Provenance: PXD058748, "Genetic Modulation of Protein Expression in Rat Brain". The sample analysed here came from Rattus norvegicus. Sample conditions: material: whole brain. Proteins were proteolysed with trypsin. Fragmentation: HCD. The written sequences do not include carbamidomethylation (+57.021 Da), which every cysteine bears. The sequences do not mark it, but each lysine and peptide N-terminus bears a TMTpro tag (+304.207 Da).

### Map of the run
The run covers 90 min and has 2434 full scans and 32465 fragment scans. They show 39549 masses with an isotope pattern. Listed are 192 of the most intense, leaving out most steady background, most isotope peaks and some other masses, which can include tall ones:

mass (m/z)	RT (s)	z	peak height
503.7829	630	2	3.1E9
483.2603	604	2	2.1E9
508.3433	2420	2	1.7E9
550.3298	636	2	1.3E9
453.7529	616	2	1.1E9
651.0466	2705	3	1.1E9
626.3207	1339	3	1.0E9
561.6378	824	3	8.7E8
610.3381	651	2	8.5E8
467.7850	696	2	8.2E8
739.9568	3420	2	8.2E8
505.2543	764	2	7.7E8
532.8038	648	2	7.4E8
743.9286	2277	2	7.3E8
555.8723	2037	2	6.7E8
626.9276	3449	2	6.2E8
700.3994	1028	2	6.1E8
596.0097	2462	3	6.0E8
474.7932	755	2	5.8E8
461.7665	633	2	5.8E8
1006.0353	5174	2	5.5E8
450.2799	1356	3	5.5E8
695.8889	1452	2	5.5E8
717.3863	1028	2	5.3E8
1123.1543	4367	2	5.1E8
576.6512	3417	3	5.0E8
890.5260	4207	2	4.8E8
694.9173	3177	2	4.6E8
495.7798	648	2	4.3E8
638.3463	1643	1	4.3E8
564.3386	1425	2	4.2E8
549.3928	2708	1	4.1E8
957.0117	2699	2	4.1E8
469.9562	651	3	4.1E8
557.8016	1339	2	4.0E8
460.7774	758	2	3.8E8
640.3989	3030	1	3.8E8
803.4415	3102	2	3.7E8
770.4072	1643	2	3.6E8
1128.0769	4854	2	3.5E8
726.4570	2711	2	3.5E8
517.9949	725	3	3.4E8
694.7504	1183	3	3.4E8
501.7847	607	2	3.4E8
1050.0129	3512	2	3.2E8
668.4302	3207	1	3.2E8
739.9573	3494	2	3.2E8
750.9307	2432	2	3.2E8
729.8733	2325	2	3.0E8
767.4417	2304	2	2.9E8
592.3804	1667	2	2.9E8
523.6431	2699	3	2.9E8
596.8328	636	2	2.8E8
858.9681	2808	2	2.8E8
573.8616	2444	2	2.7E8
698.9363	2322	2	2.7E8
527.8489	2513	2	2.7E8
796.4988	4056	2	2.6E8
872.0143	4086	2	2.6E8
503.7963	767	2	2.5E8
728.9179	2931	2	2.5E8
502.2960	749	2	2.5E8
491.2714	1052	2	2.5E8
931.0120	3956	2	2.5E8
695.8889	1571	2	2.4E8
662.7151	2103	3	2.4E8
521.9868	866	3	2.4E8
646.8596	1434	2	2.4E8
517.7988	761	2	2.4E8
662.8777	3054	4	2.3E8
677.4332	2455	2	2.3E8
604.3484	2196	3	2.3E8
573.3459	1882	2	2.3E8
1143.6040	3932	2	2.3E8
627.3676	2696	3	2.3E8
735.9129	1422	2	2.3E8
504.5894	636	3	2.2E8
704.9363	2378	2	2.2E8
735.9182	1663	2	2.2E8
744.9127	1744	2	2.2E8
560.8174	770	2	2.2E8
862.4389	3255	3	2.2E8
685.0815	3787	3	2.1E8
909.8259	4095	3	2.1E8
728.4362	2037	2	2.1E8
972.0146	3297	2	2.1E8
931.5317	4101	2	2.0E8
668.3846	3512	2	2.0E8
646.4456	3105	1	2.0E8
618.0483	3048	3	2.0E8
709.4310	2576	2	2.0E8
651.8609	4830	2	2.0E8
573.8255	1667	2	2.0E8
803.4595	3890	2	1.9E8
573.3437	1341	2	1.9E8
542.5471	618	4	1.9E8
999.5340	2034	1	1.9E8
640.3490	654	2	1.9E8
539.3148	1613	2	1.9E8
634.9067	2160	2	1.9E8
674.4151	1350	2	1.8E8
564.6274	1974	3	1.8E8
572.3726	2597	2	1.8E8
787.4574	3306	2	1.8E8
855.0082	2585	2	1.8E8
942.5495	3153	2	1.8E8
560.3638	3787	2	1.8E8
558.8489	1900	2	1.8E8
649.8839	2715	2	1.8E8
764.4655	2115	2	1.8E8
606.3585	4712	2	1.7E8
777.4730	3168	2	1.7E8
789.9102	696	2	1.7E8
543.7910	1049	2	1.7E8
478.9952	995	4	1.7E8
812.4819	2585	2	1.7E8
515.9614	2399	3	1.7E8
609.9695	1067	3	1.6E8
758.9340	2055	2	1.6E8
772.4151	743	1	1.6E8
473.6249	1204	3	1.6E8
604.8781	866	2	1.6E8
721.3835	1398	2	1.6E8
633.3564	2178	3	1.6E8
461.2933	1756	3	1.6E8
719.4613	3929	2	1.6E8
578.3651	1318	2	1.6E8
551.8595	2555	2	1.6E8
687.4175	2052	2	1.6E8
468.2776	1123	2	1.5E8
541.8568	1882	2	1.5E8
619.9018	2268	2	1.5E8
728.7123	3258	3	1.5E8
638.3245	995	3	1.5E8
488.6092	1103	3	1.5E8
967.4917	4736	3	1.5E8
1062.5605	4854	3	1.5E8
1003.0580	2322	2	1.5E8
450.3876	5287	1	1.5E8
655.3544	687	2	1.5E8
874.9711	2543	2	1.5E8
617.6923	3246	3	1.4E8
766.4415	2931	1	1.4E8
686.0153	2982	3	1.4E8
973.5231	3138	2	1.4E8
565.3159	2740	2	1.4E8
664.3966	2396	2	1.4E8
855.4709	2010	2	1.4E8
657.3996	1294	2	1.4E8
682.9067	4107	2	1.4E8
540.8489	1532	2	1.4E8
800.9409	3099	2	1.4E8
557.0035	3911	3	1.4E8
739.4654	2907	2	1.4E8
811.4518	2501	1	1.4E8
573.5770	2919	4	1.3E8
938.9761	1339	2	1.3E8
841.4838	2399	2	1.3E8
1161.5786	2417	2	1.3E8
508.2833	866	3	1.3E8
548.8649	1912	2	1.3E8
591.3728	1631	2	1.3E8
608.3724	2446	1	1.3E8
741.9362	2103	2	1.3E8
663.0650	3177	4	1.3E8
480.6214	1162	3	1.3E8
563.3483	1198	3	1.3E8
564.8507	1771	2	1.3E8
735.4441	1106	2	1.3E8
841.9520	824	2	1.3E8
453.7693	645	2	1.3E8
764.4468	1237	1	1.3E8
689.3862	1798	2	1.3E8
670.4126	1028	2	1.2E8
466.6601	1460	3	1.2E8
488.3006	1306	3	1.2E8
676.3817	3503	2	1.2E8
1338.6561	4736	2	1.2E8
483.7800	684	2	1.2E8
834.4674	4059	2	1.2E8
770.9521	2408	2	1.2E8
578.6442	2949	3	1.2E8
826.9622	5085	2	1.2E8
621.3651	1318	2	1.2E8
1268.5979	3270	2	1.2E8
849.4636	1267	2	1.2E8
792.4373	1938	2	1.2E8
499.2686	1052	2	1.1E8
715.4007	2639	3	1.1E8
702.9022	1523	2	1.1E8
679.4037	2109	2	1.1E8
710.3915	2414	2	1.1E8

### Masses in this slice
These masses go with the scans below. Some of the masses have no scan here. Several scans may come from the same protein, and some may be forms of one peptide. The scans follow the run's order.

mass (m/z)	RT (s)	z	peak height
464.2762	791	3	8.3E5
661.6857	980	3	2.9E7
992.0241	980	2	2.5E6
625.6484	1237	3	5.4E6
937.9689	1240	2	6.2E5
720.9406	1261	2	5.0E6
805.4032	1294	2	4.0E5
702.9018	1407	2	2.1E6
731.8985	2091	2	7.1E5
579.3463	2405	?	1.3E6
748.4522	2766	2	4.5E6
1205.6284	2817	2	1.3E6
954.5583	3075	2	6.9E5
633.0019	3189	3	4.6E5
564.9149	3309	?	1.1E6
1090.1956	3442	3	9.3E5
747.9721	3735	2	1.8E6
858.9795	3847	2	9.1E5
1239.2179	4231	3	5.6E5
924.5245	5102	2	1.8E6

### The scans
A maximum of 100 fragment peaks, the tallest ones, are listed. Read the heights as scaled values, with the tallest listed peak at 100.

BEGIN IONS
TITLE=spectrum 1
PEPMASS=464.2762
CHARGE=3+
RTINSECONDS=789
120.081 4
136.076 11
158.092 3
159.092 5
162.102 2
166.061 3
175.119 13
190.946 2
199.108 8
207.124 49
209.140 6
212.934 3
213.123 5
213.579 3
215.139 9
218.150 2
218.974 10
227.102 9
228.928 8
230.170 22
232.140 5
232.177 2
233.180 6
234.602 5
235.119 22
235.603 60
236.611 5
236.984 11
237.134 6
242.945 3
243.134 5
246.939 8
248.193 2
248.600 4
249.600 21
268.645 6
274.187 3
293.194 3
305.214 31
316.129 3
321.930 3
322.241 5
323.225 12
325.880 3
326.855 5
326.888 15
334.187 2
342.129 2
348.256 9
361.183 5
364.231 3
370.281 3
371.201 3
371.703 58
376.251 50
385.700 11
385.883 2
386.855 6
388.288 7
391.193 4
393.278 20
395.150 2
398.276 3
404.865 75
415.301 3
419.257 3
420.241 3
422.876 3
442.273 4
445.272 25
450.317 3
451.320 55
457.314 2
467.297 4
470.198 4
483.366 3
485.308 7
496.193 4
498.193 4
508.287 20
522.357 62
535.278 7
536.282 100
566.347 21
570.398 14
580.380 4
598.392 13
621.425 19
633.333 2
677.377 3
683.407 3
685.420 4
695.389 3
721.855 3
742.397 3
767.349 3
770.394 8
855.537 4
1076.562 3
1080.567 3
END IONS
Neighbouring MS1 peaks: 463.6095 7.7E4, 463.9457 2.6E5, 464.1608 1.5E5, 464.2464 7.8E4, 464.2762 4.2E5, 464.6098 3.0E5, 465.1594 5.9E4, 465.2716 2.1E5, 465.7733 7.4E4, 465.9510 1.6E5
Best hit: ACPHVAK
P(correct): 99%
Source protein: Cytosolic carboxypeptidase 1 (Agtpbp1, A6KAI4)
Explained peaks: y1 at 451.320, y2 at 522.357, y3 at 621.425, y5 at 855.537, y6²⁺ at 508.287, b1 at 376.251, b2 at 536.282, b3 at 633.333, b4 at 770.394, b4²⁺ at 385.700, a1 at 348.256, a4 at 742.397, internal-PHV at 334.187, internal-CPH at 395.150, tag ion at 305.214

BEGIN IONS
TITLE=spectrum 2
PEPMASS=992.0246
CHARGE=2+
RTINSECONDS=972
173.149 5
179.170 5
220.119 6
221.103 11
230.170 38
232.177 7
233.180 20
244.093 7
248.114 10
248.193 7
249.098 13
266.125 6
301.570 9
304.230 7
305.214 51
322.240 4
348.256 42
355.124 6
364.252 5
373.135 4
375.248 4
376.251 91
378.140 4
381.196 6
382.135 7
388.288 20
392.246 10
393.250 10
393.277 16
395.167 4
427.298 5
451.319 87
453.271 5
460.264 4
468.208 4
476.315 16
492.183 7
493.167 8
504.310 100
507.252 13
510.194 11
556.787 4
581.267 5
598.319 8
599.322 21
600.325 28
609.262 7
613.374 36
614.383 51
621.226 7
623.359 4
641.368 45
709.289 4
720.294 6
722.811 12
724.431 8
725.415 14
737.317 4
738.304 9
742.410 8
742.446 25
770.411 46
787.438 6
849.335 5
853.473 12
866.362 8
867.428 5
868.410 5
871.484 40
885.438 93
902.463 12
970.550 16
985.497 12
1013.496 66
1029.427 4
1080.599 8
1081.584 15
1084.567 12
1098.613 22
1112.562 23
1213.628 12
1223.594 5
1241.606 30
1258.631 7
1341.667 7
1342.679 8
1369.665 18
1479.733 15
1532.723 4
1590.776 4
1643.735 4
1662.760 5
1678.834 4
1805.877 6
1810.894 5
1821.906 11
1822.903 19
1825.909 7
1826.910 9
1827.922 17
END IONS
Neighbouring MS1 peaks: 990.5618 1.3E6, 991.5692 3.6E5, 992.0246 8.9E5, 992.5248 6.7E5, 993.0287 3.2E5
Best hit: AQHEDQVEQYK
P(correct): 99%
Source protein: Prelamin-A/C (Lmna, P48679)
Explained peaks: y1 at 451.319, y2 at 614.383, y3 at 742.446, y4 at 871.484, y5 at 970.550, y6 at 1098.613, y7 at 1213.628, y8 at 1342.679, y9 at 1479.733, b1 at 376.251, b2 at 504.310, b3 at 641.368, b4 at 770.411, b5 at 885.438, b6 at 1013.496, b6²⁺ at 507.252, b7 at 1112.562, b7²⁺ at 556.787, b8 at 1241.606, b9 at 1369.665, b10 at 1532.723, y3-H2O at 724.431, y3-NH3 at 725.415, y4-H2O at 853.473, y6-H2O at 1080.599, y6-NH3 at 1081.584, y7-H2O²⁺ at 598.319, y10-NH3 at 1590.776, b3-H2O at 623.359, b5-H2O at 867.428, b5-NH3 at 868.410, b8-H2O at 1223.594, a1 at 348.256, a2 at 476.315, a3 at 613.374, a6 at 985.497, a7 at 1084.567, a9 at 1341.667, internal-DQ at 244.093, internal-QH at 266.125, internal-EDQ-H2O at 355.124, internal-EDQ at 373.135, internal-HED at 382.135, internal-QHE at 395.167, internal-QHED at 510.194, tag ion at 305.214

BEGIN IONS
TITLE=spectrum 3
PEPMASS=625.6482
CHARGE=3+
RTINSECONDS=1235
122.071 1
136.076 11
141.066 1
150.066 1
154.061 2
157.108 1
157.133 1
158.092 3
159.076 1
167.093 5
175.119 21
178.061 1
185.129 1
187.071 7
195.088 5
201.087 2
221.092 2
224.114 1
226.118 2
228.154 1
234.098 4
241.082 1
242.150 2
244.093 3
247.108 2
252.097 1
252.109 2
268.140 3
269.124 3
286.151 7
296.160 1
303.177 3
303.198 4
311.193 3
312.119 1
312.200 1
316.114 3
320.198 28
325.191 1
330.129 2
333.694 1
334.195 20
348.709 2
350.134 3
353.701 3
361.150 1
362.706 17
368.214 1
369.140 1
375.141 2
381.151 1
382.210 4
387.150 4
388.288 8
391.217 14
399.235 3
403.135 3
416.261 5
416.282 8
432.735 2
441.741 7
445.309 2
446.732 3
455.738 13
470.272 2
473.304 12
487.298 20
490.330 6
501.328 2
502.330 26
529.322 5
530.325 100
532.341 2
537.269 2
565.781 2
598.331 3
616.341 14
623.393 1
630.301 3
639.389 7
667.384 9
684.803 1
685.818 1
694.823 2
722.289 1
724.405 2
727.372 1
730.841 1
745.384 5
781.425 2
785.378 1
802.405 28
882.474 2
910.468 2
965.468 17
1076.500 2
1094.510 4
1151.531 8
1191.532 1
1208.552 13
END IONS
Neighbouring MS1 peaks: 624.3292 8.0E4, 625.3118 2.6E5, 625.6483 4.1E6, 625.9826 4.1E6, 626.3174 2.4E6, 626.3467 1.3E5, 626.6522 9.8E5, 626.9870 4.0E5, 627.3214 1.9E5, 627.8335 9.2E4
Best hit: APGHGASVDDSPFGTR
P(correct): 85%
Source protein: PPFIA binding protein 1 (Ppfibp1, A0A8I6ATF2)
Explained peaks: y1 at 175.119, y11 at 1151.531, y12 at 1208.552, b2 at 473.304, b3 at 530.325, b4 at 667.384, b4²⁺ at 334.195, b5 at 724.405, b5²⁺ at 362.706, b7 at 882.474, b7²⁺ at 441.741, y1-H2O at 157.108, y1-NH3 at 158.092, y12-NH3 at 1191.532, b4-H2O²⁺ at 325.191, b5-H2O²⁺ at 353.701, b7-H2O²⁺ at 432.735, a2 at 445.309, a3 at 502.330, a4 at 639.389, internal-AS-H2O at 141.066, internal-AS at 159.076, internal-GH-CO at 167.093, internal-GH at 195.088, internal-GHG at 252.109, internal-VDD at 330.129

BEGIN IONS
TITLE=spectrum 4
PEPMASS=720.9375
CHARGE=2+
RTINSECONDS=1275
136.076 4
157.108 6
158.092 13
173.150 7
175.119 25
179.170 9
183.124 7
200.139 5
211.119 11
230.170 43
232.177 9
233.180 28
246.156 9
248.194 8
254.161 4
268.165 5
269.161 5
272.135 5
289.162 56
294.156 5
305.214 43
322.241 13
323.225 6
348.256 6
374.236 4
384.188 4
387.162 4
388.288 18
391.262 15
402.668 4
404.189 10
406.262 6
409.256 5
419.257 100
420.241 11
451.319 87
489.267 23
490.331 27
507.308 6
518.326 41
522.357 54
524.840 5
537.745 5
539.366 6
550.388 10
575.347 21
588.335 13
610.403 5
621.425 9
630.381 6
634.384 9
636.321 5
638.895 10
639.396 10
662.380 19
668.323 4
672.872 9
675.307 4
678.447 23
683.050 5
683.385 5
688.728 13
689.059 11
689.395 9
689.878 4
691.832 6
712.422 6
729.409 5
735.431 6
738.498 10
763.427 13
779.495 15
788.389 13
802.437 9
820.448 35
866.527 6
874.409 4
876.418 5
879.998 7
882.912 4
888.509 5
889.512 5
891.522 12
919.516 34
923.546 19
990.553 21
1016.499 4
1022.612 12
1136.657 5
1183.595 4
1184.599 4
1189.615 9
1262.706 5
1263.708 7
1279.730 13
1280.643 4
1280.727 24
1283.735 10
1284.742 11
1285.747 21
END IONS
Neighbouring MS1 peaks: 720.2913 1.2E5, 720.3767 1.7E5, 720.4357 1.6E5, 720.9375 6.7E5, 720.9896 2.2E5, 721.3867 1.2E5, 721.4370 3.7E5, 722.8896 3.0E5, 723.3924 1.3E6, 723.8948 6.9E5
Best hit: NVGSTGVAK
P(correct): 99%
Source protein: Mediator of RNA polymerase II transcription subunit 1 (Med1, D3ZRN2)
Explained peaks: y1 at 451.319, y2 at 522.357, y3 at 621.425, y4 at 678.447, y5 at 779.495, y6 at 866.527, y7 at 923.546, y8 at 1022.612, b1 at 419.257, b2 at 518.326, b3 at 575.347, b4 at 662.380, b5 at 763.427, b6 at 820.448, b7 at 919.516, b8 at 990.553, b6-H2O at 802.437, a1 at 391.262, a2 at 490.331, a4 at 634.384, a5 at 735.431, a7 at 891.522, precursor-NH3²⁺ at 712.422, tag ion at 305.214

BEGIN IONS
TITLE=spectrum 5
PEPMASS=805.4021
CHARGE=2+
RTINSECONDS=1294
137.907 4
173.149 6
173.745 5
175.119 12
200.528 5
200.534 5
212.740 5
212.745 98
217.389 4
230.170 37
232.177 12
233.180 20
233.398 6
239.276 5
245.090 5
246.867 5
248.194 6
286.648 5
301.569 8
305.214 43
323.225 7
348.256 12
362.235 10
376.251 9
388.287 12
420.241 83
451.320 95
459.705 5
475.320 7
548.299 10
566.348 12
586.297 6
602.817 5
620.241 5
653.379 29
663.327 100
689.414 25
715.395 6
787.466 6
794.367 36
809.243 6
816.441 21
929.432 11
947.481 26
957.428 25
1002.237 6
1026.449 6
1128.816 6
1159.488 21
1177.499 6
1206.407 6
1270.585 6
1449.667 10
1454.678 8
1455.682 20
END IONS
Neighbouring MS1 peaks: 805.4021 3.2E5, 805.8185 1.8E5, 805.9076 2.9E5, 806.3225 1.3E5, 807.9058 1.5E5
Best hit: DQDMYSDK
P(correct): 99%
Source protein: Oxysterol-binding protein (Osbpl8, A0A0G2JXN8)
Explained peaks: y1 at 451.320, y2 at 566.348, y3 at 653.379, y4 at 816.441, y5 at 947.481, b1 at 420.241, b2 at 548.299, b3 at 663.327, b4 at 794.367, b5 at 957.428, b7 at 1159.488, b6-H2O at 1026.449, a5 at 929.432, tag ion at 305.214

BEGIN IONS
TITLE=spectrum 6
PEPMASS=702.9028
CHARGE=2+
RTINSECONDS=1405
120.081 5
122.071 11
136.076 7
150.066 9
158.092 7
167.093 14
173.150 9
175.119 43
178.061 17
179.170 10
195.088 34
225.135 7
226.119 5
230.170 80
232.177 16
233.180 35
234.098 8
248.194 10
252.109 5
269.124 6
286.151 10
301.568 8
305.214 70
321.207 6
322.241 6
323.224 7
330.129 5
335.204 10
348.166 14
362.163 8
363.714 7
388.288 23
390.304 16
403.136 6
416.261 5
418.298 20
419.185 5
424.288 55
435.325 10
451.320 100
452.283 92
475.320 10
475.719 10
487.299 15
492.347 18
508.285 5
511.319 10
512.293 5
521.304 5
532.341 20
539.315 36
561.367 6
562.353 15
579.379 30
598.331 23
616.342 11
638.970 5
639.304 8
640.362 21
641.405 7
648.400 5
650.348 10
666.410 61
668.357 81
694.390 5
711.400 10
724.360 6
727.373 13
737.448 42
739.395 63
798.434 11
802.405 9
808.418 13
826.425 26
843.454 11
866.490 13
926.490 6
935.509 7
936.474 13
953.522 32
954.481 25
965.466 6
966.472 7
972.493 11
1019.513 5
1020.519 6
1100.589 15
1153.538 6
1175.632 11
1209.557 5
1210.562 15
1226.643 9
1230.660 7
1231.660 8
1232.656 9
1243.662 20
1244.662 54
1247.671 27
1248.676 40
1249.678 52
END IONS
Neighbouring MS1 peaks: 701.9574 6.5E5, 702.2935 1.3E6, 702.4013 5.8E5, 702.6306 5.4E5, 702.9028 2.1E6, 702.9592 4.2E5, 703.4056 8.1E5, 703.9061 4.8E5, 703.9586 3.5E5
Best hit: FSEASQK
P(correct): 99%
Source protein: Dystonin (Dst, A0A8I5ZQD4)
Explained peaks: y1 at 451.320, y2 at 579.379, y3 at 666.410, y4 at 737.448, y5 at 866.490, y6 at 953.522, b1 at 452.283, b2 at 539.315, b3 at 668.357, b4 at 739.395, b5 at 826.425, b6 at 954.481, y2-H2O at 561.367, y2-NH3 at 562.353, y3-H2O at 648.400, y6-H2O at 935.509, b2-H2O at 521.304, b3-H2O at 650.348, b5-H2O at 808.418, b6-H2O at 936.474, a1 at 424.288, a2 at 511.319, a3 at 640.362, a4 at 711.400, a5 at 798.434, a6 at 926.490, precursor-NH3²⁺ at 694.390, F immonium at 120.081, tag ion at 305.214

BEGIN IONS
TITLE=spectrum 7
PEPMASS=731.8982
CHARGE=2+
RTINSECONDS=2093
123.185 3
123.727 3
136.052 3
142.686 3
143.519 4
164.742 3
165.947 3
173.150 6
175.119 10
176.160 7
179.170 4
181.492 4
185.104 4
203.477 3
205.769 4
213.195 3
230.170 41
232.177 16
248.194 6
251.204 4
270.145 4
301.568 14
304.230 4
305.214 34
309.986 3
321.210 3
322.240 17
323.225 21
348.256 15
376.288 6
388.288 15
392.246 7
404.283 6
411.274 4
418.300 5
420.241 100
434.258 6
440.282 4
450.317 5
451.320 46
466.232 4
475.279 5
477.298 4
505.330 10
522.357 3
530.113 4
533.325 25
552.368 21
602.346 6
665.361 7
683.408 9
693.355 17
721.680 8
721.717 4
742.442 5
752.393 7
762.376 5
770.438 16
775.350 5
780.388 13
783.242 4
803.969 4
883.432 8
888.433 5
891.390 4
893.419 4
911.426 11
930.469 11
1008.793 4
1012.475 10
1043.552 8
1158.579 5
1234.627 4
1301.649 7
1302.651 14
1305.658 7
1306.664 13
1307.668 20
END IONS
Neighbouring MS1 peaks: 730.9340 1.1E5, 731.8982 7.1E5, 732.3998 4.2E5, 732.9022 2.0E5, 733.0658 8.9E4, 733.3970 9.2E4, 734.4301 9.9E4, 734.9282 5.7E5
Best hit: DICSMTK
P(correct): 99%
Source protein: GRAM domain containing 1B (Gramd1b, A0ABK0LIC7)
Explained peaks: y1 at 451.320, y2 at 552.368, y3 at 683.408, y4 at 770.438, y5 at 930.469, y6 at 1043.552, b1 at 420.241, b2 at 533.325, b3 at 693.355, b4 at 780.388, b5 at 911.426, b6 at 1012.475, b4-H2O at 762.376, b5-H2O at 893.419, a1 at 392.246, a2 at 505.330, a3 at 665.361, a4 at 752.393, a5 at 883.432, tag ion at 305.214

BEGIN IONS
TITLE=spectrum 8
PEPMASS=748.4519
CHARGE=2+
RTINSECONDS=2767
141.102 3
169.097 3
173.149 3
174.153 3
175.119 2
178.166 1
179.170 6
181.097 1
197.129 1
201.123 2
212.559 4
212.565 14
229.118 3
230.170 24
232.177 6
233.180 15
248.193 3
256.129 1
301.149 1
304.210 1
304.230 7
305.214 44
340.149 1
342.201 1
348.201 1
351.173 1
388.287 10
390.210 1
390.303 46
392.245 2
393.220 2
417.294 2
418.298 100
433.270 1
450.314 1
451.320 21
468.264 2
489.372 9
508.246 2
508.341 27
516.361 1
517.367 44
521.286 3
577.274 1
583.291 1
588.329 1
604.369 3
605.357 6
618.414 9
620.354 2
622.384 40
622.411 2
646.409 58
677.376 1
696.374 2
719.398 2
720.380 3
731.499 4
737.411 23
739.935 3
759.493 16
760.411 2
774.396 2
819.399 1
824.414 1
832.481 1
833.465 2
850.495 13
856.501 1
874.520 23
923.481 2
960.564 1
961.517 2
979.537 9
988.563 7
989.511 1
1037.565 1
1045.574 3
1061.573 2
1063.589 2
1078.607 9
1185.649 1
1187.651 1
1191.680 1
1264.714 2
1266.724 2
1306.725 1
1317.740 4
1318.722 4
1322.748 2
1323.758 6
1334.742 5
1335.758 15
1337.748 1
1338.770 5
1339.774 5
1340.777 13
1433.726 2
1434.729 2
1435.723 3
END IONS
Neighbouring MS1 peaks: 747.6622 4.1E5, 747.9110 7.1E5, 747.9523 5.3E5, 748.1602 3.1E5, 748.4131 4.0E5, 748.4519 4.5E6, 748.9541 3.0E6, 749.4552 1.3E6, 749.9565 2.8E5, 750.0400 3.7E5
Best hit: LVEIDNGK
P(correct): 99%
Source protein: Prelamin-A/C (Lmna, P48679)
Explained peaks: y1 at 451.320, y2 at 508.341, y3 at 622.384, y4 at 737.411, y5 at 850.495, y6 at 979.537, y7 at 1078.607, b1 at 418.298, b2 at 517.367, b3 at 646.409, b4 at 759.493, b5 at 874.520, b6 at 988.563, y3-H2O at 604.369, y3-NH3 at 605.357, y4-H2O at 719.398, y4-NH3 at 720.380, y5-H2O at 832.481, y5-NH3 at 833.465, y7-NH3 at 1061.573, a1 at 390.303, a2 at 489.372, a3 at 618.414, a4 at 731.499, a6 at 960.564, precursor-NH3²⁺ at 739.935, internal-VE-CO at 201.123, internal-VE at 229.118, internal-VEI at 342.201, tag ion at 305.214

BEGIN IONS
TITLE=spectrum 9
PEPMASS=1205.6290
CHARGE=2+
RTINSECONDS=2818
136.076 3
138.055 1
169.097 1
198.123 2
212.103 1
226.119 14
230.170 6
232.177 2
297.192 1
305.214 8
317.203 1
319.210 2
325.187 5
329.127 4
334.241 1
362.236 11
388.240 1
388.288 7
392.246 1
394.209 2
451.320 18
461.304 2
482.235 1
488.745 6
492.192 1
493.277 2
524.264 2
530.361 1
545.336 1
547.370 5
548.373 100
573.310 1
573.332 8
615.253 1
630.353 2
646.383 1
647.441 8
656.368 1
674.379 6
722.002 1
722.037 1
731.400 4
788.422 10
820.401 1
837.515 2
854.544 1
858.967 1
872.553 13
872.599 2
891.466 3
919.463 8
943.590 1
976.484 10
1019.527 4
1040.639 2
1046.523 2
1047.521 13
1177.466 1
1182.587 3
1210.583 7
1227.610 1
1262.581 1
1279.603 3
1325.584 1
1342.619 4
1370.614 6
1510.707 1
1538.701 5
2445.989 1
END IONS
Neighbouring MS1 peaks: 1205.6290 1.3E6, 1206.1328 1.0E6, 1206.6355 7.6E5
Best hit: GPNTGGMGAYCPAPQVPK
P(correct): 99%
Source protein: Trifunctional purine biosynthetic protein adenosine-3 (Gart, A6JLG8)
Explained peaks: y1 at 451.320, y2 at 548.373, y3 at 647.441, y5 at 872.553, y6 at 943.590, y7 at 1040.639, b1 at 362.236, b3 at 573.332, b4 at 674.379, b5 at 731.400, b6 at 788.422, b7 at 919.463, b8 at 976.484, b9 at 1047.521, b10 at 1210.583, b11 at 1370.614, b13 at 1538.701, y2-H2O at 530.361, b4-H2O at 656.368, a1 at 334.241, a3 at 545.336, a4 at 646.383, a7 at 891.466, a9 at 1019.527, a10 at 1182.587, a11 at 1342.619, a13 at 1510.707, internal-PA at 169.097, internal-PQ-CO at 198.123, internal-PN at 212.103, internal-PQ at 226.119, internal-PQV at 325.187, internal-CPA at 329.127, internal-PAPQ at 394.209, internal-AYCP at 492.192, internal-PAPQV at 493.277, Y immonium at 136.076, tag ion at 305.214

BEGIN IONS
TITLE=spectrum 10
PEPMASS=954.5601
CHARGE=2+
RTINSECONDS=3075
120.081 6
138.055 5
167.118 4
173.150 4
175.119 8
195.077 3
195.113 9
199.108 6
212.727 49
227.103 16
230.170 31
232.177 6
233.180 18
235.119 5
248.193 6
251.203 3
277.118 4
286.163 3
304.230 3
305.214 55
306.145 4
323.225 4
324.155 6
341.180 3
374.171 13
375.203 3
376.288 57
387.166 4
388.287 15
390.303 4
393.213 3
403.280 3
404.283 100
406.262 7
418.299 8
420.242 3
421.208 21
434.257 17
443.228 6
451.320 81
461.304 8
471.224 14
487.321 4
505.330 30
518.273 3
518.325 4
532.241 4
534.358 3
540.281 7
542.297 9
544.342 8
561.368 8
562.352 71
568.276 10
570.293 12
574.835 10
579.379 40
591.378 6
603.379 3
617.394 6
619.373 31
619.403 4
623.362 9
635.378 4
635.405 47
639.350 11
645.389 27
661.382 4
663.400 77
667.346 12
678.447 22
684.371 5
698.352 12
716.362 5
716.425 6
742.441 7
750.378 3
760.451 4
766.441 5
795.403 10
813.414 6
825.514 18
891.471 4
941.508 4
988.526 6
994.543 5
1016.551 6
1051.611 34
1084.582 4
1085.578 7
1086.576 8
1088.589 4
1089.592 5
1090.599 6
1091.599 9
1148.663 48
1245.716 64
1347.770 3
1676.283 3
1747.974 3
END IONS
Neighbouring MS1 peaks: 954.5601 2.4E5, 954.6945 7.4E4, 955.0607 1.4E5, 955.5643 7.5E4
Best hit: VTGTPPPEFVQK
P(correct): 99%
Source protein: Mitogen-activated protein kinase 12 (Mapk12, Q63538)
Explained peaks: y1 at 451.320, y2 at 579.379, y3 at 678.447, y4 at 825.514, y6 at 1051.611, y7 at 1148.663, y7²⁺ at 574.835, y8 at 1245.716, y8²⁺ at 623.362, b1 at 404.283, b2 at 505.330, b3 at 562.352, b4 at 663.400, b5 at 760.451, y2-H2O at 561.368, b2-H2O at 487.321, b3-H2O at 544.342, b4-H2O at 645.389, b5-H2O at 742.441, a1 at 376.288, a3 at 534.358, a4 at 635.405, internal-PP-CO at 167.118, internal-PP at 195.113, internal-TP at 199.108, internal-PE at 227.103, internal-EF at 277.118, internal-PPE-H2O at 306.145, internal-PPE at 324.155, internal-PEF at 374.171, internal-FVQ at 375.203, internal-TPPP at 393.213, internal-PPPE at 421.208, internal-PPEF at 471.224, internal-PPPEF at 568.276, internal-PPEFV at 570.293, internal-PPPEFV at 667.346, internal-PPEFVQ at 698.352, F immonium at 120.081, tag ion at 305.214

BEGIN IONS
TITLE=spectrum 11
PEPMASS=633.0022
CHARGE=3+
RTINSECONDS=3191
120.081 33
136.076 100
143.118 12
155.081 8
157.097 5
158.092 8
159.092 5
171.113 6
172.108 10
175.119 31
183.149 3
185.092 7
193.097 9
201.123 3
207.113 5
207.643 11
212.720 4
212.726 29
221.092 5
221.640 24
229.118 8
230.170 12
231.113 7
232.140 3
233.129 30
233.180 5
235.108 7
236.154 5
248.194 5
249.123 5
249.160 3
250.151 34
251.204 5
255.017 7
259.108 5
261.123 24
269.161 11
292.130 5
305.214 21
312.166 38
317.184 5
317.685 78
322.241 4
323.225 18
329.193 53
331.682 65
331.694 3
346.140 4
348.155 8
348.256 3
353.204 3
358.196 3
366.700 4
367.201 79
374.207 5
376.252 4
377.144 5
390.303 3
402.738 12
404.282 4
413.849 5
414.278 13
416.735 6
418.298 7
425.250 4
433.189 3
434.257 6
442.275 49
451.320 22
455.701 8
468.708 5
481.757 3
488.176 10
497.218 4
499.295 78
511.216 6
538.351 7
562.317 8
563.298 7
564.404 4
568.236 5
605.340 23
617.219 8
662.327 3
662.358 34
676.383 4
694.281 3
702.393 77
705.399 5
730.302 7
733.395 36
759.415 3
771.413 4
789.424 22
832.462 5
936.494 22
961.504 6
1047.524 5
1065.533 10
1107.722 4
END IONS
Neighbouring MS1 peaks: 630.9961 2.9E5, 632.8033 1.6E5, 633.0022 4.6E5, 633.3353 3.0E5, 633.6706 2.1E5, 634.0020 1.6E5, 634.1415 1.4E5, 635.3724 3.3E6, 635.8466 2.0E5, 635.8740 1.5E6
Best hit: HGYAVEFSPYLPGR
P(correct): 99%
Source protein: Peroxisomal targeting signal 2 receptor (Pex7, Q498S5)
Explained peaks: y1 at 175.119, y2 at 232.140, y3 at 329.193, y5 at 605.340, y6 at 702.393, y7 at 789.424, y8 at 936.494, y9 at 1065.533, b1 at 442.275, b1²⁺ at 221.640, b2 at 499.295, b2²⁺ at 250.151, b3 at 662.358, b3²⁺ at 331.682, b4 at 733.395, b4²⁺ at 367.201, b5 at 832.462, b5²⁺ at 416.735, b6 at 961.504, y1-NH3 at 158.092, y3-NH3 at 312.166, y4-NH3 at 425.250, y7-H2O at 771.413, y9-H2O at 1047.524, b4-H2O²⁺ at 358.196, a1 at 414.278, a4 at 705.399, internal-AV-CO at 143.118, internal-PG at 155.081, internal-SP-CO at 157.097, internal-AV at 171.113, internal-SP at 185.092, internal-GY-CO at 193.097, internal-VE-CO at 201.123, internal-YA-CO at 207.113, internal-GY at 221.092, internal-VE at 229.118, internal-PY-CO at 233.129, internal-YA at 235.108, internal-PY at 261.123, internal-GYA at 292.130, internal-SPY at 348.155, internal-PYL at 374.207, F immonium at 120.081, Y immonium at 136.076, tag ion at 305.214

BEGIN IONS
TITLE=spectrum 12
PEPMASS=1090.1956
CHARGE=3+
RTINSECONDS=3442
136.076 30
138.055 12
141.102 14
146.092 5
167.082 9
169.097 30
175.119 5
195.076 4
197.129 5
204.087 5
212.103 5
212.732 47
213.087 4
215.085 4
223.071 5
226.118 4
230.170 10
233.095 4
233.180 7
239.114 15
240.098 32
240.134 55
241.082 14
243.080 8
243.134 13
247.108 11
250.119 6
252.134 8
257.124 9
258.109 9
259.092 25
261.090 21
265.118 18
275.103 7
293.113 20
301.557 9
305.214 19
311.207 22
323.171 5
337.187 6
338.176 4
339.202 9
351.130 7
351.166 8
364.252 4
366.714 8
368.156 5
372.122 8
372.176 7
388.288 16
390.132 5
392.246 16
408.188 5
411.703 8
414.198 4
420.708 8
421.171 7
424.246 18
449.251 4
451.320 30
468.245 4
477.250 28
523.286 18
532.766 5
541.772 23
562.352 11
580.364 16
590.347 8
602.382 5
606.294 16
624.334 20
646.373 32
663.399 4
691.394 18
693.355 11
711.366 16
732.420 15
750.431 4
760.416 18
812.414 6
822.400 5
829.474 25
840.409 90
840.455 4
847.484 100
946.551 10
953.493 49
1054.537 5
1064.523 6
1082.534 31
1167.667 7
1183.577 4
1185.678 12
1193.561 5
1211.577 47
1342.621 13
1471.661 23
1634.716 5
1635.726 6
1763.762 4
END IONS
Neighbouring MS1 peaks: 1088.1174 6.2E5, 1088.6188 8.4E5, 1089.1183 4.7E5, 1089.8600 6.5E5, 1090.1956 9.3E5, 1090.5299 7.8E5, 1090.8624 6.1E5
Best hit: SMTSELEEMEYEQQPAAVPSM[Oxidation]EK
P(correct): 90%
Source protein: a variant or close relative of SH3 and multiple ankyrin repeat domains protein 1 (Shank1, Q9WV48)
Explained peaks: y1 at 451.320, y2 at 580.364, b1 at 392.246, b2 at 523.286, b3 at 624.334, b4 at 711.366, b5 at 840.409, b6 at 953.493, b7 at 1082.534, b8 at 1211.577, b9 at 1342.621, b10 at 1471.661, b11 at 1634.716, b12 at 1763.762, y2-H2O at 562.352, y3-CH4SO at 663.399, y4-CH4SO at 750.431, y5-CH4SO at 847.484, y6-CH4SO at 946.551, y9-CH4SO at 1185.678, b4-H2O at 693.355, b5-H2O at 822.400, b7-H2O at 1064.523, b8-H2O at 1193.561, a1 at 364.252, a5 at 812.414, a7 at 1054.537, a8 at 1183.577, internal-PAA at 240.134, internal-PAAV at 339.202, internal-EEM-H2O at 372.122, internal-ELE at 372.176, internal-EEM at 390.132, internal-YEQ at 421.171, Y immonium at 136.076, tag ion at 305.214, b11 iso1 at 1635.726

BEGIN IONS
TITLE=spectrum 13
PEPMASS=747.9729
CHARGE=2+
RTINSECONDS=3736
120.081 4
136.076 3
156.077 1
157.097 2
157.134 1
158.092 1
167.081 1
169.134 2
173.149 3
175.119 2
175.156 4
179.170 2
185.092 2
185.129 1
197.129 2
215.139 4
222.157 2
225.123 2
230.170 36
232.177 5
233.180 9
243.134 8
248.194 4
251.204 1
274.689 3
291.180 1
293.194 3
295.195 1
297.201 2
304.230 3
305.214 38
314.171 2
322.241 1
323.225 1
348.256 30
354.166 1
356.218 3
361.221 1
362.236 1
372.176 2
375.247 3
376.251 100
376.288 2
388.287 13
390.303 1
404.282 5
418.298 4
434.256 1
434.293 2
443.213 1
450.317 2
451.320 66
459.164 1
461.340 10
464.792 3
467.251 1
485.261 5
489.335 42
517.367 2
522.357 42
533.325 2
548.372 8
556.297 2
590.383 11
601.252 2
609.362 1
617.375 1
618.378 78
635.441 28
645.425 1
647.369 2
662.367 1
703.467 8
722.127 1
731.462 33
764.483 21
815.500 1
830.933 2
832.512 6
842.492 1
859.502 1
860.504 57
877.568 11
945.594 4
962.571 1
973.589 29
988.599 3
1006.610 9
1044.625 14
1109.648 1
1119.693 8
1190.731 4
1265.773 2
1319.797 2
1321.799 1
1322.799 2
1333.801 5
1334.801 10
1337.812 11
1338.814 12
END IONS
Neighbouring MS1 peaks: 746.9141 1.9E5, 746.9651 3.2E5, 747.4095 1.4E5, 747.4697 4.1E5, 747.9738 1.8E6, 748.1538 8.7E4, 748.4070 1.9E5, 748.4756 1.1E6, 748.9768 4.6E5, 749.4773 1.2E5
Best hit: AIEIELAK
P(correct): 99%
Source protein: Dystonin (Dst, A0A8I5ZQD4)
Explained peaks: y1 at 451.320, y2 at 522.357, y3 at 635.441, y4 at 764.483, y5 at 877.568, y6 at 1006.610, y7 at 1119.693, b1 at 376.251, b2 at 489.335, b3 at 618.378, b4 at 731.462, b5 at 860.504, b6 at 973.589, b7 at 1044.625, y1-NH3 at 434.293, y6-H2O at 988.599, b5-H2O at 842.492, a1 at 348.256, a2 at 461.340, a3 at 590.383, a4 at 703.467, a5 at 832.512, a6 at 945.594, internal-LA-CO at 157.134, internal-LA at 185.129, internal-IE-CO at 215.139, internal-IE-H2O at 225.123, internal-IE at 243.134, internal-ELA at 314.171, internal-EIE-H2O at 354.166, internal-IEI at 356.218, internal-EIE at 372.176, internal-IEIE at 485.261, tag ion at 305.214

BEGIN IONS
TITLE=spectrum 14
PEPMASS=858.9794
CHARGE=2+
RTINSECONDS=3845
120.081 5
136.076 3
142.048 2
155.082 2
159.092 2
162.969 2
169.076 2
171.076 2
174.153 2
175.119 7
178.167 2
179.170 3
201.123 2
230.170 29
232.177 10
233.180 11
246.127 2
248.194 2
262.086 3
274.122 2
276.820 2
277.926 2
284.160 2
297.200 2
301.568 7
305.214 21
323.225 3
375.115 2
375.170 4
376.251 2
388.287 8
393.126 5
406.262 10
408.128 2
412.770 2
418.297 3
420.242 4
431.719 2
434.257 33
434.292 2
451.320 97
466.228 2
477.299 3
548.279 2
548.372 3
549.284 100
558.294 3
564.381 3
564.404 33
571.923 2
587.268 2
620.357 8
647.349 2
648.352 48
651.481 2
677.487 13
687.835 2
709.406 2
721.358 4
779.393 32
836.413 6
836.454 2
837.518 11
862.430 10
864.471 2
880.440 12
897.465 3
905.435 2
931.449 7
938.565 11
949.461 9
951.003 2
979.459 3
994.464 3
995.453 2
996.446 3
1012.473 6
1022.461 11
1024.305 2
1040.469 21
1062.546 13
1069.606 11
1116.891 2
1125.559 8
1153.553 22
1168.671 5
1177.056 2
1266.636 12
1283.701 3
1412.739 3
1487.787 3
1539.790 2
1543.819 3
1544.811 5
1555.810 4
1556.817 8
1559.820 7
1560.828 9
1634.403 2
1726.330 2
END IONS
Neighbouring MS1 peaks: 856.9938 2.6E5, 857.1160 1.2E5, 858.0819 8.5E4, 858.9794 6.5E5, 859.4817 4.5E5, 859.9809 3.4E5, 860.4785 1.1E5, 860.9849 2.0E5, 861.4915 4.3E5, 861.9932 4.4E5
Best hit: EDVMTCLIK
P(correct): 99%
Source protein: 4'-phosphopantetheine phosphatase (Pank4, Q923S8)
Explained peaks: y1 at 451.320, y2 at 564.404, y3 at 677.487, y4 at 837.518, y5 at 938.565, y6 at 1069.606, y7 at 1168.671, y8 at 1283.701, b1 at 434.257, b2 at 549.284, b3 at 648.352, b4 at 779.393, b5 at 880.440, b6 at 1040.469, b7 at 1153.553, b8 at 1266.636, y1-NH3 at 434.292, b5-H2O at 862.430, b6-H2O at 1022.461, a1 at 406.262, a3 at 620.357, a6 at 1012.473, a7 at 1125.559, internal-CL-CO at 246.127, internal-TC at 262.086, internal-CL at 274.122, internal-MTC-H2O at 375.115, internal-TCL at 375.170, internal-MTC at 393.126, tag ion at 305.214

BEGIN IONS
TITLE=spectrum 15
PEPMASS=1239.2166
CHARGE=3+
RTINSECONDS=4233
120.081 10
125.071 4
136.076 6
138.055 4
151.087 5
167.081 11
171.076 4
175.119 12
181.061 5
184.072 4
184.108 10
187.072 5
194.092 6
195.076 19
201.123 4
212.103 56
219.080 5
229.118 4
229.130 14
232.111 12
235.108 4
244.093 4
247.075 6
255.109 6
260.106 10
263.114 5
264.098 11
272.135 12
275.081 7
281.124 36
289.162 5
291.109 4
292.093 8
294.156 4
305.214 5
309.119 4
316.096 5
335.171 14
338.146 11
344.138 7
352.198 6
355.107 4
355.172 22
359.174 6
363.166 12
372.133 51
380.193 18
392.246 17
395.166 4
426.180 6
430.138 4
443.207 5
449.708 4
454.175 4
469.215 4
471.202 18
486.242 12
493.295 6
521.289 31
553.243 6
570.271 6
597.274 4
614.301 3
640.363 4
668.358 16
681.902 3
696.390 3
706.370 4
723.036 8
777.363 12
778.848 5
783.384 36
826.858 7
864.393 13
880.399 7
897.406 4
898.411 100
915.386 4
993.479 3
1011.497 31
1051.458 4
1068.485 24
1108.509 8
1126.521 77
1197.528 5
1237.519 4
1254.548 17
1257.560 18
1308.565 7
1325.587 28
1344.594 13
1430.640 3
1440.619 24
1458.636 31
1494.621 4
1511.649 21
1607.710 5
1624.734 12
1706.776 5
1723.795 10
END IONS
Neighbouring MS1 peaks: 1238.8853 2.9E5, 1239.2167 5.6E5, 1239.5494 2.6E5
Best hit: SEFDDIDMSNPNCVVIADAGEGFSYQNM[Oxidation]NR
P(correct): 90%
Source protein: Phospholysine phosphohistidine inorganic pyrophosphate phosphatase (Lhpp, Q5I0D5)
Explained peaks: y1 at 175.119, y2 at 289.162, b1 at 392.246, b2 at 521.289, b3 at 668.358, b4 at 783.384, b5 at 898.411, b6 at 1011.497, b7 at 1126.521, b8 at 1257.560, b9 at 1344.594, b10 at 1458.636, y2-NH3 at 272.135, y4-CH4SO at 486.242, y5-CH4SO at 614.301, y6-CH4SO at 777.363, y7-CH4SO at 864.393, y9-CH4SO at 1068.485, y10-CH4SO at 1197.528, y11-CH4SO at 1254.548, y12-CH4SO at 1325.587, y14-CH4SO at 1511.649, y15-CH4SO at 1624.734, y16-CH4SO at 1723.795, b5-H2O at 880.399, b6-H2O at 993.479, b7-H2O at 1108.509, b10-H2O at 1440.619, a2 at 493.295, a3 at 640.363, a10 at 1430.640, internal-DAG at 244.093, internal-CVV at 359.174, internal-PNC at 372.133, internal-PNCV at 471.202, internal-PNCVV at 570.271, F immonium at 120.081, Y immonium at 136.076, tag ion at 305.214

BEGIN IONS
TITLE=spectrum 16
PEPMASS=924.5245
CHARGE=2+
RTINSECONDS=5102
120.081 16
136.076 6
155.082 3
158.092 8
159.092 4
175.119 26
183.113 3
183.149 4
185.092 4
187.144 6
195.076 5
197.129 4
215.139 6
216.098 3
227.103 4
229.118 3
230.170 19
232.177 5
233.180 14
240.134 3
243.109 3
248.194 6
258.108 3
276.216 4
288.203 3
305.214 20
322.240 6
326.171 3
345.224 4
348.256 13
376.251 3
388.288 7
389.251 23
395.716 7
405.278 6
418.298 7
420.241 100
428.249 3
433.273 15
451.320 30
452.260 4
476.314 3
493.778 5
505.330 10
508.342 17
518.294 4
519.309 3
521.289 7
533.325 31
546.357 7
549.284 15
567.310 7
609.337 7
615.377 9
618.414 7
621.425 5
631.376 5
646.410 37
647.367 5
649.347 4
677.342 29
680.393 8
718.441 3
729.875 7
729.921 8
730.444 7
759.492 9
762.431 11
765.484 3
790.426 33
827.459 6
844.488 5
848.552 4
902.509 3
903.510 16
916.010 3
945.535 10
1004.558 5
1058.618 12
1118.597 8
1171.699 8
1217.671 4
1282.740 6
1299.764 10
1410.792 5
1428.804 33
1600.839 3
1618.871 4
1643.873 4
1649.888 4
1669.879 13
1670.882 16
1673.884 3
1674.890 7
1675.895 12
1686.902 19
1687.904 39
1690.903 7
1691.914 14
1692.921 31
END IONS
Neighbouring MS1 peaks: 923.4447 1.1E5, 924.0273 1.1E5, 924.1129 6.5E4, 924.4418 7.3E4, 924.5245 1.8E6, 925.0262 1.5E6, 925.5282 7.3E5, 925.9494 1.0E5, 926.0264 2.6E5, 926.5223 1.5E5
Best hit: DEQLLTNVLETLR
P(correct): 99%
Source protein: Cleavage and polyadenylation specificity factor subunit 2 (Cpsf2, A0A0G2KA08)
Explained peaks: y1 at 175.119, y2 at 288.203, y3 at 389.251, y4 at 518.294, y5 at 631.376, y6 at 730.444, y7 at 844.488, y8 at 945.535, y9 at 1058.618, y10 at 1171.699, y11 at 1299.764, y12 at 1428.804, b1 at 420.241, b2 at 549.284, b3 at 677.342, b4 at 790.426, b5 at 903.510, b6 at 1004.558, b7 at 1118.597, b8 at 1217.671, y1-NH3 at 158.092, y7-NH3 at 827.459, y11-NH3 at 1282.740, y12-H2O at 1410.792, a2 at 521.289, a3 at 649.347, a4 at 762.431, precursor-NH3²⁺ at 916.010, internal-LTNV at 428.249, tag ion at 305.214

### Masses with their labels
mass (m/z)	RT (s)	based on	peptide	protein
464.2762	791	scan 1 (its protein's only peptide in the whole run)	ACPHVAK	Agtpbp1 (rests on one peptide)
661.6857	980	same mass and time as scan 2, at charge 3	AQHEDQVEQYK	Lmna
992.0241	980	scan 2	AQHEDQVEQYK	Lmna
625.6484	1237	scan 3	APGHGASVDDSPFGTR	Ppfibp1
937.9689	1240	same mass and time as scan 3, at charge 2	APGHGASVDDSPFGTR	Ppfibp1
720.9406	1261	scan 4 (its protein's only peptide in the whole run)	NVGSTGVAK	Med1 (rests on one peptide)
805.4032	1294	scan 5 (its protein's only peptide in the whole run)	DQDMYSDK	Osbpl8 (rests on one peptide)
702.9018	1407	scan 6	FSEASQK	Dst
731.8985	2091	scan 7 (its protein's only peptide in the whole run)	DICSMTK	Gramd1b (rests on one peptide)
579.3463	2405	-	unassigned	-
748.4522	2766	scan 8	LVEIDNGK	Lmna
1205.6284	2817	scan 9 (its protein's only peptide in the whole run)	GPNTGGMGAYCPAPQVPK	Gart (rests on one peptide)
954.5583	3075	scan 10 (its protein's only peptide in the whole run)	VTGTPPPEFVQK	Mapk12 (rests on one peptide)
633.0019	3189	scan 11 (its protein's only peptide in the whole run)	HGYAVEFSPYLPGR	Pex7 (rests on one peptide)
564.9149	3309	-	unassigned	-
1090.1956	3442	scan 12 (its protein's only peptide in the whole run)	SMTSELEEMEYEQQPAAVPSM[Oxidation]EK	a variant or close relative of Shank1 (rests on one peptide)
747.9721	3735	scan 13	AIEIELAK	Dst
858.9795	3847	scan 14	EDVMTCLIK	Pank4
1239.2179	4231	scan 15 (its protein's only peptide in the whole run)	SEFDDIDMSNPNCVVIADAGEGFSYQNM[Oxidation]NR	Lhpp (rests on one peptide)
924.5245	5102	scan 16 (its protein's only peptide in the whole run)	DEQLLTNVLETLR	Cpsf2 (rests on one peptide)

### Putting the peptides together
- Scans 2 and 8: 2 peptides of Prelamin-A/C (Lmna, P48679). These scans cover residues 226-233 and 250-260 of its 665 residues.
- Scans 6 and 13: 2 peptides of Dystonin (Dst, A0A8I5ZQD4). These scans cover residues 4340-4346 and 6505-6512 of its 7701 residues.